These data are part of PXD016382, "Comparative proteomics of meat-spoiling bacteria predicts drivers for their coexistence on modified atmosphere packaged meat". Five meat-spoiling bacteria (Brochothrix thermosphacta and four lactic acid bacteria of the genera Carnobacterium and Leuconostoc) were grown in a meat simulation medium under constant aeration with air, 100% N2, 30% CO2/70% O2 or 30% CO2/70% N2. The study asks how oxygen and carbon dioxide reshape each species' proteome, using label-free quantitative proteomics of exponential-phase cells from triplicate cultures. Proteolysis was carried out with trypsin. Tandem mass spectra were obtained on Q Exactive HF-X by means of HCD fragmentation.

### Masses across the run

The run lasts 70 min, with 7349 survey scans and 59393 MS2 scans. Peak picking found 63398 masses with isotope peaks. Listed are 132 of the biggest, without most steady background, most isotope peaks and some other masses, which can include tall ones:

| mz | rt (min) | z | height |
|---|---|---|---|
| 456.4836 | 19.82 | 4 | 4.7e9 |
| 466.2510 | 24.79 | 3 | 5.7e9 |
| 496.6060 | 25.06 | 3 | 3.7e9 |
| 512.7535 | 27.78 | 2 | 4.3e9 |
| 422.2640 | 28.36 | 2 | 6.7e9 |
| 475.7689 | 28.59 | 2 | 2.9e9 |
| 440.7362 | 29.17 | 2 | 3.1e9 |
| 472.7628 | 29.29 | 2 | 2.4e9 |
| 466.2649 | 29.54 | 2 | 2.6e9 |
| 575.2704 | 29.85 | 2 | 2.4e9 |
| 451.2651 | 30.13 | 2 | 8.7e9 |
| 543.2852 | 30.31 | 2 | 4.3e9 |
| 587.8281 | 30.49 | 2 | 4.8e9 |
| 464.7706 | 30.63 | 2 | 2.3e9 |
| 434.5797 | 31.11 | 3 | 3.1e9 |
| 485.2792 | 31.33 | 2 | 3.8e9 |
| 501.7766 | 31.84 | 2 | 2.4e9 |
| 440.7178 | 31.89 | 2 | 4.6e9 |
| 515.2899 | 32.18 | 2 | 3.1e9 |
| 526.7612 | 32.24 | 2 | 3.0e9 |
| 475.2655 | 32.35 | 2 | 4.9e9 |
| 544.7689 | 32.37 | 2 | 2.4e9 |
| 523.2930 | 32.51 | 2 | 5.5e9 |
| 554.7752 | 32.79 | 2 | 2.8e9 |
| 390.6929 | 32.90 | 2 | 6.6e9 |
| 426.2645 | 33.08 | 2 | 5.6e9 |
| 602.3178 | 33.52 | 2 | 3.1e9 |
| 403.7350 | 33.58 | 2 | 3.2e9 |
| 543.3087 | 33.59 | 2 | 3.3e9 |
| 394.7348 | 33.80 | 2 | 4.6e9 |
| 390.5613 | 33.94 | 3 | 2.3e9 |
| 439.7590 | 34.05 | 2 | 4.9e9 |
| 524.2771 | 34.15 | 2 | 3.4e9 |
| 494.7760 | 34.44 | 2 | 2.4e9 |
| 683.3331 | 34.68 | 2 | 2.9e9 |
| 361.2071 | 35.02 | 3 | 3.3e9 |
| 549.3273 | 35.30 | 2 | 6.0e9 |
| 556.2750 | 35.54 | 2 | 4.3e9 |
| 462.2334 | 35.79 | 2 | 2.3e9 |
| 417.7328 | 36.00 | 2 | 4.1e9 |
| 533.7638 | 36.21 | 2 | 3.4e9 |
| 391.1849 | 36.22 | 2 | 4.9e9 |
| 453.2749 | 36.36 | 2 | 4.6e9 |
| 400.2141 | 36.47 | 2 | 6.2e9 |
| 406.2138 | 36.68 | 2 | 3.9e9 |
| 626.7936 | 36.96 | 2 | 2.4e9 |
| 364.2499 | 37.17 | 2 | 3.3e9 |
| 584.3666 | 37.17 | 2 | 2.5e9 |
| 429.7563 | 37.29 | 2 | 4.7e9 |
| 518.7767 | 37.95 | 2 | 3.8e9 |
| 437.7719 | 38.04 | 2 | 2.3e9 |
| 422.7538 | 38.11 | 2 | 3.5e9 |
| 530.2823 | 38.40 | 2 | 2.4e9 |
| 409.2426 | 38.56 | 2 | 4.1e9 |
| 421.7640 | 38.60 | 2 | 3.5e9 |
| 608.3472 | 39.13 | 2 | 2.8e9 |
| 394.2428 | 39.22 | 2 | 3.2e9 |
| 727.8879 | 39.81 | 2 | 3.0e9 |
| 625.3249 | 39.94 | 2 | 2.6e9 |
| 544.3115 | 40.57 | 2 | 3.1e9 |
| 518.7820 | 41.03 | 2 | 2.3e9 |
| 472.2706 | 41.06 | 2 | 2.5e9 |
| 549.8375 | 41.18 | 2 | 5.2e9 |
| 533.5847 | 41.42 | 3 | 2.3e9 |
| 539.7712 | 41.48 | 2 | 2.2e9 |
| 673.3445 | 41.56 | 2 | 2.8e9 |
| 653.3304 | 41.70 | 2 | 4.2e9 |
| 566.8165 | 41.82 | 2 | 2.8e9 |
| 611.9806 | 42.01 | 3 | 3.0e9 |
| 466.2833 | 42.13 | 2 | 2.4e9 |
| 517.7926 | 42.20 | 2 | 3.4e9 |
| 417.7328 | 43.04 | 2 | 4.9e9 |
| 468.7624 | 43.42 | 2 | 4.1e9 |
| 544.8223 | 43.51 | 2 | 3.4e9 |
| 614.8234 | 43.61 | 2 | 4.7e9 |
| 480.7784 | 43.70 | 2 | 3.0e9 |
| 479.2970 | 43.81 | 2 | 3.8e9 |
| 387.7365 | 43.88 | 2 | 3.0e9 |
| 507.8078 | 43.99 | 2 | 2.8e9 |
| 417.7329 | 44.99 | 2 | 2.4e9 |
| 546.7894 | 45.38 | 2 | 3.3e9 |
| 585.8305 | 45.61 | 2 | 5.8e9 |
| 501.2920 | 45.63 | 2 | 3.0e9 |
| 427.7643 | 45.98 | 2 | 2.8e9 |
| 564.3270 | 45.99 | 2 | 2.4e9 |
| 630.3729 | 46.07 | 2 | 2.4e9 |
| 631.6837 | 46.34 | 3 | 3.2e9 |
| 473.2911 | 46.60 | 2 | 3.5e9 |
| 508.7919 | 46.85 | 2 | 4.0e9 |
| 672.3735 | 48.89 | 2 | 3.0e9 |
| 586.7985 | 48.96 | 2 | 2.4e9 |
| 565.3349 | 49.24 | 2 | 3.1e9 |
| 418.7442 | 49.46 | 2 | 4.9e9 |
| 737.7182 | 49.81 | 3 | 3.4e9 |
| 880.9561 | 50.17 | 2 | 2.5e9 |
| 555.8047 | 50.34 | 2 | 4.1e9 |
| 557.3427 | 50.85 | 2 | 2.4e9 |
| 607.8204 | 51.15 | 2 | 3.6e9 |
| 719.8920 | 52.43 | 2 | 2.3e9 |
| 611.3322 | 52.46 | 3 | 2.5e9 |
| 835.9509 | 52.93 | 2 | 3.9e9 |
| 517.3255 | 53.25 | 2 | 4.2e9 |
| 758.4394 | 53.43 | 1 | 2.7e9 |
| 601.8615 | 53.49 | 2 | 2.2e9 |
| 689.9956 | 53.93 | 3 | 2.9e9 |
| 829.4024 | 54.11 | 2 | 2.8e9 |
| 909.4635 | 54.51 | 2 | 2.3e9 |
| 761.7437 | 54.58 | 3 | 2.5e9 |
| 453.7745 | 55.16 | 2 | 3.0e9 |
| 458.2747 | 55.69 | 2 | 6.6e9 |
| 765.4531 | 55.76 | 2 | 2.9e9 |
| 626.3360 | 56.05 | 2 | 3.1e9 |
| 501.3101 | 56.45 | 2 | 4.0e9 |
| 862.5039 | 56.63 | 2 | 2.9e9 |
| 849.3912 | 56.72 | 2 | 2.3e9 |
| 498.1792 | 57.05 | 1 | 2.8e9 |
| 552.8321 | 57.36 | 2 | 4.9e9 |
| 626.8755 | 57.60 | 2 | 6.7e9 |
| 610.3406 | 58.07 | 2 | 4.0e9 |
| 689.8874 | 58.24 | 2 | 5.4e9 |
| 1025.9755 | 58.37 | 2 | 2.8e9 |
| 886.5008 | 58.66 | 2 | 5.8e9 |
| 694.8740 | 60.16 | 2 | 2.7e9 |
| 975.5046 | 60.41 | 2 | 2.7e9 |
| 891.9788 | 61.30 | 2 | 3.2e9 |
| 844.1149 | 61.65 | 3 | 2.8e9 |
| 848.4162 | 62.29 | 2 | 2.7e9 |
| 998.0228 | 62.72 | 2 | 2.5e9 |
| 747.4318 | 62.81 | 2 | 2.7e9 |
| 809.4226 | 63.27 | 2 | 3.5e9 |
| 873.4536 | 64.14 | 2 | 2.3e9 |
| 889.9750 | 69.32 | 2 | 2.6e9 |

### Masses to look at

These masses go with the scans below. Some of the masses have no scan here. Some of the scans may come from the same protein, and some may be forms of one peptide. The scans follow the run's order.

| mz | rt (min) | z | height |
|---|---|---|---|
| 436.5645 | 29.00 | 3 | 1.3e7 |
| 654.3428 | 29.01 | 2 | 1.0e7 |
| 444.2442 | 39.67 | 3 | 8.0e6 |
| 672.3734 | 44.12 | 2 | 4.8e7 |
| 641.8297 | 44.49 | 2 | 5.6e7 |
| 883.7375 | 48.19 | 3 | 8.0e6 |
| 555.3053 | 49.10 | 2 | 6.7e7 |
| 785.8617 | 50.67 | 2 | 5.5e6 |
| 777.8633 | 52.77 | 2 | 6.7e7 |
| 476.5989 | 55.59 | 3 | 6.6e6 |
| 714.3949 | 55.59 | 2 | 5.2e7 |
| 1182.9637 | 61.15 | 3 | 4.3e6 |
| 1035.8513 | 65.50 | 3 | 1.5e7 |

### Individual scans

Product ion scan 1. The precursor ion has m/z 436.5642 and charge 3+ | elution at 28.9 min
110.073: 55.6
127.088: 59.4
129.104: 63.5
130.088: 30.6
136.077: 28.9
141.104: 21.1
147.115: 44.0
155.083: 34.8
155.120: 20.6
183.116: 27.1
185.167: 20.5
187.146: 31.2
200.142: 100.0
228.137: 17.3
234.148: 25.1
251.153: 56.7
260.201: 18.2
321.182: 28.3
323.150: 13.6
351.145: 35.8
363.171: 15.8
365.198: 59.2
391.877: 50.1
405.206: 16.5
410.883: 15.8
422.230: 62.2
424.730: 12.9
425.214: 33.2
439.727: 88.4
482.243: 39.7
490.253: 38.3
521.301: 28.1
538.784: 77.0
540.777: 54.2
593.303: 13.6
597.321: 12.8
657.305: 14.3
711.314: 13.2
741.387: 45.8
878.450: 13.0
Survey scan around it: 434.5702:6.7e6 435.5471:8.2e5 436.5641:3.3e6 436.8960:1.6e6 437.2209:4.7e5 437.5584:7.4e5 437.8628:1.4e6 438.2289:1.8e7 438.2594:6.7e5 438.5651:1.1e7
Peaks accounted for:
110.073 immonium H
129.104 y1-H2O
130.088 y1-NH3
136.077 immonium Y
147.115 y1
200.142 a2
228.137 b2
234.148 y2
321.182 y3
405.206 y4-NH3
422.230 y4
439.727 y8 2+
490.253 y9 2+
521.301 y5
540.777 y10 2+
597.321 y11 2+
741.387 y7
878.450 y8
Interpretation: NLTTHGYVTSSK
How sure: 99%
Protein: Transcriptional repressor AdcR for Zn(2+)-responsive expression (C122C_1711, A0ABM9V894)

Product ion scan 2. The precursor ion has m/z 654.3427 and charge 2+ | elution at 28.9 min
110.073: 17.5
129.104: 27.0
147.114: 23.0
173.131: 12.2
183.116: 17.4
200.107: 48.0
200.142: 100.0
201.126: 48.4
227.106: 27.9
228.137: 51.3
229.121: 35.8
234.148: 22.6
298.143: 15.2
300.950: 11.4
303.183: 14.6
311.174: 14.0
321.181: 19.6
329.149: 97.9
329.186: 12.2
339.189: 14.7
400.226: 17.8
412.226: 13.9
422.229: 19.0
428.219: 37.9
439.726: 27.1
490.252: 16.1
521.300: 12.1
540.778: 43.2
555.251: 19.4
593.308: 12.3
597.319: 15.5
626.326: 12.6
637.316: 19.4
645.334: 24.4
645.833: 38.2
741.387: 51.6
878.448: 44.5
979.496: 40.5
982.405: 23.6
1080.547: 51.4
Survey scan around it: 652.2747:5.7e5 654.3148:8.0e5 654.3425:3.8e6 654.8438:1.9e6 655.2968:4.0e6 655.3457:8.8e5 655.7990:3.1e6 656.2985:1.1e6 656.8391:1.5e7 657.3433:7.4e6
The same neutral mass as scan 1, in a different charge state and at about the same time. The peaks in common include that scan's y4, y5, y7, y8, y8 2+, y9 2+, y10 2+ and y11 2+.
Peaks accounted for:
110.073 immonium H
129.104 y1-H2O
147.114 y1
173.131 internal-VT-CO
183.116 internal-VT-H2O
200.142 a2
201.126 internal-VT
228.137 b2
234.148 y2
311.174 b3-H2O
321.181 y3
329.186 b3
412.226 b4-H2O
422.229 y4
439.726 y8 2+
490.252 y9 2+
521.300 y5
540.778 y10 2+
597.319 y11 2+
645.334 precursor-H2O 2+
645.833 precursor-NH3 2+
741.387 y7
878.448 y8
979.496 y9
1080.547 y10
Interpretation: NLTTHGYVTSSK
How sure: 99%
Protein: Transcriptional repressor AdcR for Zn(2+)-responsive expression (C122C_1711, A0ABM9V894)

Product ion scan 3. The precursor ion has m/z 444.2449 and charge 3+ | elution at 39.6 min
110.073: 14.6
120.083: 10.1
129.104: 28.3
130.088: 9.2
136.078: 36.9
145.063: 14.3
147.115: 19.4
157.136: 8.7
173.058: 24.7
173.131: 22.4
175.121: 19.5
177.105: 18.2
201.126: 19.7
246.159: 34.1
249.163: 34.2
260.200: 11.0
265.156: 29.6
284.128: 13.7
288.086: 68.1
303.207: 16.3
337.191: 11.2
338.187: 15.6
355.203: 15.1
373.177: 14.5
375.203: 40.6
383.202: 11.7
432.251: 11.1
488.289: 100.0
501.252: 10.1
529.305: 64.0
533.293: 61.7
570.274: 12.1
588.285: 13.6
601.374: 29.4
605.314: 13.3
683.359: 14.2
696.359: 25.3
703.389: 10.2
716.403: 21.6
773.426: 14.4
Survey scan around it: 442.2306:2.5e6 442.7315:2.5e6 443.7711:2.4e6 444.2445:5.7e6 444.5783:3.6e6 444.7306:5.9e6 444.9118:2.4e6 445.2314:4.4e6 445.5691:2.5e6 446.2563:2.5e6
Peaks accounted for:
110.073 immonium H
129.104 y1-H2O
130.088 y1-NH3
136.078 immonium Y
147.115 y1
173.131 a2
201.126 b2
265.156 y5 2+
284.128 internal-PEG
303.207 y3
338.187 b3
432.251 y4
501.252 b4
529.305 y5
570.274 b5-H2O
588.285 b5
683.359 b6-H2O
Interpretation: SIHYSLTPEGVK
How sure: 99%
Protein: Transcriptional repressor AdcR for Zn(2+)-responsive expression (C122C_1711, A0ABM9V894)

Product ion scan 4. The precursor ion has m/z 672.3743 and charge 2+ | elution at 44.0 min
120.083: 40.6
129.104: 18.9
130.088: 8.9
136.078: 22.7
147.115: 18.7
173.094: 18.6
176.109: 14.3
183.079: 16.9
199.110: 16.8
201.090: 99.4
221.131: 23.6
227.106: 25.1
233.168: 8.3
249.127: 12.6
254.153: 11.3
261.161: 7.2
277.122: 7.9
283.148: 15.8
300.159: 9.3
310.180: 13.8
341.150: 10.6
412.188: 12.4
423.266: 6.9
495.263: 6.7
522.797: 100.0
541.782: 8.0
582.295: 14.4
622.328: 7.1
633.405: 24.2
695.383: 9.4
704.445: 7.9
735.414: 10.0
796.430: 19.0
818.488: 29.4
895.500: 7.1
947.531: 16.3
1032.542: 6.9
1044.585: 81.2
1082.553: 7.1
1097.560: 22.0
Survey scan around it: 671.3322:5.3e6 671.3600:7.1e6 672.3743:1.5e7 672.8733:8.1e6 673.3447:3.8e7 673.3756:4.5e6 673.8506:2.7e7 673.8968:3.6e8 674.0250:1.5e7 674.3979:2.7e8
Peaks accounted for:
129.104 y1-H2O
130.088 y1-NH3
136.078 immonium Y
147.115 y1
173.094 a2
183.079 b2-H2O
199.110 internal-PE-CO
201.090 b2
227.106 internal-PE
300.159 b3
310.180 y2
341.150 internal-PEN
412.188 internal-PENA
423.266 y3
522.797 y9 2+
622.328 internal-PENAPI
633.405 y5
704.445 y6
818.488 y7
947.531 y8
1044.585 y9
Interpretation: EAVPENAPILYK
How sure: 99%
Protein: Ribonucleotide reductase of class III (Anaerobic), large subunit (C122C_1351, A0ABM9V6T2)
Looks chimeric with: FTSDVTLSYQGK, 2+, precursor 673.34. Ions: b2 249.127, y4 495.263, y5 582.295, y6 695.383, y7 796.430, y8 895.500, y10 1097.560

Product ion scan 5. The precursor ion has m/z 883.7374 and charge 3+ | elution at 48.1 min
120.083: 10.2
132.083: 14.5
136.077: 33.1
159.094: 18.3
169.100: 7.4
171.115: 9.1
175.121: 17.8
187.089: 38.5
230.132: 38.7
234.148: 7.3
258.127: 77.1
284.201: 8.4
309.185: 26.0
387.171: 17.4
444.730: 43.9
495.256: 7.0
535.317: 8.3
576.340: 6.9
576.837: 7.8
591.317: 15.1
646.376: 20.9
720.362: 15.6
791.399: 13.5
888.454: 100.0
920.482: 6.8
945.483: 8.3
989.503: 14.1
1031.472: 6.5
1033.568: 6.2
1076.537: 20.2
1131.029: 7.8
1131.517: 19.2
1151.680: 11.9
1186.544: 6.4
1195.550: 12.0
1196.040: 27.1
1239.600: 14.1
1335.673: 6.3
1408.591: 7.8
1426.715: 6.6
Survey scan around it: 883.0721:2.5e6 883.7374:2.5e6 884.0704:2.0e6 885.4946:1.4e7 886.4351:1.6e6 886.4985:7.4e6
Peaks accounted for:
136.077 immonium Y
159.094 immonium W
169.100 internal-PA
175.121 y1
230.132 a2
258.127 b2
387.171 b3
444.730 y8 2+
495.256 y9 2+
591.317 y5
720.362 y6
791.399 y7
888.454 y8
989.503 y9
1076.537 y10
1186.544 y21-H2O 2+
1195.550 y21 2+
1239.600 y11
1408.591 b12
Interpretation: AWEAEDGYHYSVYSTPAESLTDR picked at isotope +2
How sure: 90%
Protein: Ribonucleotide reductase of class III (Anaerobic), large subunit (C122C_1351, A0ABM9V6T2)

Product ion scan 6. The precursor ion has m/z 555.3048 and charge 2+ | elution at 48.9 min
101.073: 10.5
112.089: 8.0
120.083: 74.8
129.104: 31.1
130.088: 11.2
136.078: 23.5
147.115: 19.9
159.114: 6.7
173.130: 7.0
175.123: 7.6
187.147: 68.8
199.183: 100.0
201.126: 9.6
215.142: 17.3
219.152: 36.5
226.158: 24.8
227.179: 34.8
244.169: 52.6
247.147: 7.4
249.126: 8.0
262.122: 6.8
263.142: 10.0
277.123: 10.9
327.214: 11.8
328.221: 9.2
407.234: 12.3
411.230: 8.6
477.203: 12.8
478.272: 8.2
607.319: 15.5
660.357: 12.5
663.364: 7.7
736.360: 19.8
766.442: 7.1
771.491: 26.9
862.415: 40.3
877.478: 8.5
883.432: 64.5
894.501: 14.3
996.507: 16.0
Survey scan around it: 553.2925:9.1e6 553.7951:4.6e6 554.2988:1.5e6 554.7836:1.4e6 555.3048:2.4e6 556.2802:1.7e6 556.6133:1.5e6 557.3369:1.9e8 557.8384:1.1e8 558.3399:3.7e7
Peaks accounted for:
120.083 immonium F
129.104 y1-H2O
130.088 y1-NH3
136.078 immonium Y
147.115 y1
199.183 a2
226.158 y2-H2O
227.179 b2
244.169 y2
249.126 internal-FE-CO
277.123 internal-FE
407.234 y3
477.203 internal-FEEA
478.272 y4
607.319 y5
736.360 y6
883.432 y7
Interpretation: LLFEEAYPK
How sure: 99%
Protein: Ribonucleotide reductase of class III (Anaerobic), large subunit (C122C_1351, A0ABM9V6T2)

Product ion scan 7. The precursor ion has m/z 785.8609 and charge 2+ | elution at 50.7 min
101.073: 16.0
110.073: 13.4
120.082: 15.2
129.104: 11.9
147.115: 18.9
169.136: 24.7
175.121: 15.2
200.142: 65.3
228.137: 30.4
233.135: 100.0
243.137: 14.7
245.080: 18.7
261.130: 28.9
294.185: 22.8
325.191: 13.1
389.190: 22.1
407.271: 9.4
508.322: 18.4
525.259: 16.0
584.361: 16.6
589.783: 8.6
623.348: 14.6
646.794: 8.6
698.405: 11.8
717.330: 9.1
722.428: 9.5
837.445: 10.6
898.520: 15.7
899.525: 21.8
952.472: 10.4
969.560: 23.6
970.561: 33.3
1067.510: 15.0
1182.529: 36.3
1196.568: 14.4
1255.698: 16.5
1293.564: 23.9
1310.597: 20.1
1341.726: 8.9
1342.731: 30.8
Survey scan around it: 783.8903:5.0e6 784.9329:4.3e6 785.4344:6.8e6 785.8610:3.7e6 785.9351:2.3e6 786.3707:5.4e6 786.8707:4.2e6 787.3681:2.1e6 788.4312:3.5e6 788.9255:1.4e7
Peaks accounted for:
101.073 immonium Q
120.082 immonium F
129.104 y1-H2O
147.115 y1
233.135 a2
261.130 b2
294.185 y2
325.191 b3-CH4SO
389.190 b3
407.271 y3
508.322 y4
623.348 y5
646.794 y11-H2O 2+
837.445 y7
952.472 y8
1067.510 y9
1182.529 y10
1293.564 y11-NH3
1310.597 y11
Interpretation: M[Oxidation]LQDDDDVDTLFK
How sure: 99%
Protein: Ribonucleotide reductase of class III (Anaerobic), large subunit (C122C_1351, A0ABM9V6T2)

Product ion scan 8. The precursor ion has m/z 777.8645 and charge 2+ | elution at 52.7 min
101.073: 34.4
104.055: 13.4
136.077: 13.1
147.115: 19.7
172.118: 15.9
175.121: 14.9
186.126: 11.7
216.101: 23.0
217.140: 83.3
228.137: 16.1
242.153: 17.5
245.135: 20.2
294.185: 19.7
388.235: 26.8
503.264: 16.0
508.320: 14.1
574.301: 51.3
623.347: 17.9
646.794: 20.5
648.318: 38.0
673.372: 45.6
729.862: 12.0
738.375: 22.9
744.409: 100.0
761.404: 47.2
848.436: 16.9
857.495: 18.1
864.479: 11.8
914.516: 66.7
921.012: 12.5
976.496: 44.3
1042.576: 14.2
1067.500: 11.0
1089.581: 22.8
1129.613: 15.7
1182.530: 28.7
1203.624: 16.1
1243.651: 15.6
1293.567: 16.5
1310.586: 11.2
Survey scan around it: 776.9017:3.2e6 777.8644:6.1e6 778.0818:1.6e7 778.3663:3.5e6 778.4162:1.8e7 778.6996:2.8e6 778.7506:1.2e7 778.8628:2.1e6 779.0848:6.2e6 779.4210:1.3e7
Relative to scan 7, the neutral mass is about 15.99 Da lighter. Shared peaks include scan 7's y1, y2, y4, y5, y9, y10 and y11. Shifted by that mass: that scan's b2 to 245.135.
Peaks accounted for:
101.073 immonium Q
104.055 immonium M
147.115 y1
217.140 a2
245.135 b2
294.185 y2
508.320 y4
623.347 y5
646.794 y11-H2O 2+
1067.500 y9
1182.530 y10
1293.567 y11-NH3
1310.586 y11
Interpretation: MLQDDDDVDTLFK
How sure: 99%
Protein: Ribonucleotide reductase of class III (Anaerobic), large subunit (C122C_1351, A0ABM9V6T2)

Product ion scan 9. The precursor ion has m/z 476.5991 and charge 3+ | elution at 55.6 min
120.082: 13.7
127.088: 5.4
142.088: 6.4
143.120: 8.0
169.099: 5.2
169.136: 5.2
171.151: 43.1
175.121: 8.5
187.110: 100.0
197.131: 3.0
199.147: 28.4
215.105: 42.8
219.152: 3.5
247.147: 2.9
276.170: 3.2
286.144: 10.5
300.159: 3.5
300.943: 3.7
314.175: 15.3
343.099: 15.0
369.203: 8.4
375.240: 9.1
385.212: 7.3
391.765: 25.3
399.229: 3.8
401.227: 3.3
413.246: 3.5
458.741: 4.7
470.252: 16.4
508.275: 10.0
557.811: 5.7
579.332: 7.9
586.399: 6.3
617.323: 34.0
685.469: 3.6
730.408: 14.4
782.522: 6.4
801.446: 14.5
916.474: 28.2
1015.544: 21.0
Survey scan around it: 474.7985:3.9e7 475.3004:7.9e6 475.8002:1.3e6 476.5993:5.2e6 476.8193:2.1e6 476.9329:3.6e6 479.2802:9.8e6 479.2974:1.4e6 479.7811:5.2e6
Peaks accounted for:
120.082 immonium F
171.151 internal-VV-CO
175.121 y1
187.110 a2
199.147 internal-VV
215.105 b2
286.144 internal-VDA
300.159 y5-H2O 2+
314.175 b3
369.203 y3
385.212 internal-VVDA
399.229 internal-VDAL
401.227 y7 2+
413.246 b4
458.741 y8 2+
470.252 y4
508.275 y9 2+
557.811 y10 2+
617.323 y5
730.408 y6
801.446 y7
916.474 y8
1015.544 y9
Interpretation: DVVVVDALFTGHR
How sure: 99%
Protein: UDP-glucose 4-epimerase (galE, A0A9Q3XTH1)

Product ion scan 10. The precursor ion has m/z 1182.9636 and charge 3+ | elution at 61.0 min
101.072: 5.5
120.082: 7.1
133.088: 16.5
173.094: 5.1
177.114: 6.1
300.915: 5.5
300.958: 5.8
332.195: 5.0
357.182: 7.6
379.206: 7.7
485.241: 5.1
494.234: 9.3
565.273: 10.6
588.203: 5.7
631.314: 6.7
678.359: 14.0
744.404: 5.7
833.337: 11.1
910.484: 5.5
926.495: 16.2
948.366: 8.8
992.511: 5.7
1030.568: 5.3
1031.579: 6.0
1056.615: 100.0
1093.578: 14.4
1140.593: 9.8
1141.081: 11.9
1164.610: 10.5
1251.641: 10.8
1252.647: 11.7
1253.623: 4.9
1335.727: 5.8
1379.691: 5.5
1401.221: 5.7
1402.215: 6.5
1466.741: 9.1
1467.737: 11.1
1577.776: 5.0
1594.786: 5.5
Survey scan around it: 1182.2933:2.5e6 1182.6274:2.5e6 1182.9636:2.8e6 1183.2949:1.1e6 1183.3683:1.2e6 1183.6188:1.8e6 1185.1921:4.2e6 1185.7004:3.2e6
Peaks accounted for:
101.072 immonium Q
173.094 b2
357.182 b4-H2O
379.206 y3
485.241 b5-H2O
494.234 y4
565.273 y5
631.314 b6
678.359 y6
744.404 b7
910.484 b17-NH3 2+
992.511 y9
1030.568 b19-H2O 2+
1093.578 y10
1140.593 b11-H2O
1164.610 y11
1251.641 y12
1252.647 y12 isotope
1379.691 y13
1466.741 y14
1467.737 y14 isotope
1577.776 y15-NH3
1594.786 y15
Interpretation: TATTQQINATQAHLLMLLQSQSATNTVLADTMK picked at isotope +3
How sure: 90%

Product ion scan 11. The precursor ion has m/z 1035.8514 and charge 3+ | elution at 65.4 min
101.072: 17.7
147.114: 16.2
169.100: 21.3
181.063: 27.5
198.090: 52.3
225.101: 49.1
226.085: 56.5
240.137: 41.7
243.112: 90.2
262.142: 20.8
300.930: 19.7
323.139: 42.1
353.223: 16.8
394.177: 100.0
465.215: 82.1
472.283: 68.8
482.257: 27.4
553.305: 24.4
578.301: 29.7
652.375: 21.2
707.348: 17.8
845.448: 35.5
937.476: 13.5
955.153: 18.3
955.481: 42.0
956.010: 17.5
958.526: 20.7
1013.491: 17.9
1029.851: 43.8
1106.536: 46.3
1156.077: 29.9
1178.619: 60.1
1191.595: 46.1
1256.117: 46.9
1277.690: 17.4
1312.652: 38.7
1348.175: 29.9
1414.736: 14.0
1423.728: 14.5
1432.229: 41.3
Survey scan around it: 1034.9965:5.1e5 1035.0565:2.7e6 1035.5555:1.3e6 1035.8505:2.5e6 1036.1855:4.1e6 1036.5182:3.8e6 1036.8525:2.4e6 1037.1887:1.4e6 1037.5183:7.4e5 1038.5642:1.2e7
Peaks accounted for:
101.072 a1
147.114 y1
169.100 internal-PA
225.101 b2-H2O
226.085 b2-NH3
240.137 internal-PAA
243.112 b2
262.142 y2
323.139 b3-NH3
353.223 internal-PAAL
394.177 b4-NH3
465.215 b5-NH3
472.283 y4
553.305 internal-PAALEA
578.301 b6-NH3
707.348 b7-NH3
845.448 y8
955.153 y26 3+
955.481 y26 3+ isotope
958.526 y9
1013.491 y18 2+
1029.851 precursor-H2O 3+
1106.536 y19 2+
1156.077 y20 2+
1178.619 y11
1191.595 y21 2+
1256.117 y22 2+
1277.690 y12
1312.652 y23 2+
1348.175 y24 2+
1414.736 y13
1423.728 y26-NH3 2+
1432.229 y26 2+
Interpretation: QNPAALEAVWDFAYDHVGYLGTNTPIDK
How sure: 99%
Protein: Ribonucleotide reductase of class III (Anaerobic), large subunit (C122C_1351, A0ABM9V6T2)

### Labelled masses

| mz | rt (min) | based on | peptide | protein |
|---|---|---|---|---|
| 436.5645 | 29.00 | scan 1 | NLTTHGYVTSSK | Transcriptional repressor AdcR for Zn(2+)-responsive expression (A0ABM9V894) |
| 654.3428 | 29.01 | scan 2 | NLTTHGYVTSSK | Transcriptional repressor AdcR for Zn(2+)-responsive expression (A0ABM9V894) |
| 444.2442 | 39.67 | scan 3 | SIHYSLTPEGVK | Transcriptional repressor AdcR for Zn(2+)-responsive expression (A0ABM9V894) |
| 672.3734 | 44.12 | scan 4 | EAVPENAPILYK | Ribonucleotide reductase of class III (Anaerobic), large subunit (A0ABM9V6T2) |
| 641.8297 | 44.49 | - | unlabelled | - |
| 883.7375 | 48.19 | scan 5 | AWEAEDGYHYSVYSTPAESLTDR picked at isotope +2 | Ribonucleotide reductase of class III (Anaerobic), large subunit (A0ABM9V6T2) |
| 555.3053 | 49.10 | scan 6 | LLFEEAYPK | Ribonucleotide reductase of class III (Anaerobic), large subunit (A0ABM9V6T2) |
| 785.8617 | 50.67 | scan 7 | M[Oxidation]LQDDDDVDTLFK | Ribonucleotide reductase of class III (Anaerobic), large subunit (A0ABM9V6T2) |
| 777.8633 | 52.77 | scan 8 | MLQDDDDVDTLFK | Ribonucleotide reductase of class III (Anaerobic), large subunit (A0ABM9V6T2) |
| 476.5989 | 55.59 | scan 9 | DVVVVDALFTGHR | galE |
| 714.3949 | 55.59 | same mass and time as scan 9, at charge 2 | DVVVVDALFTGHR | galE |
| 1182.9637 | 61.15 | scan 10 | TATTQQINATQAHLLMLLQSQSATNTVLADTMK picked at isotope +3 | - |
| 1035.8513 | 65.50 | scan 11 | QNPAALEAVWDFAYDHVGYLGTNTPIDK | Ribonucleotide reductase of class III (Anaerobic), large subunit (A0ABM9V6T2) |

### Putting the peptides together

- Scans 1, 2 and 3: 2 peptides of Transcriptional repressor AdcR for Zn(2+)-responsive expression (C122C_1711, A0ABM9V894). These scans cover residues 71-82 and 89-100 of its 146 residues.
- Scans 4, 5, 6, 7, 8 and 11: 5 peptides of Ribonucleotide reductase of class III (Anaerobic), large subunit (C122C_1351, A0ABM9V6T2). These scans cover residues 448-459, 466-478, 526-548, 587-595 and 612-639 of its 713 residues.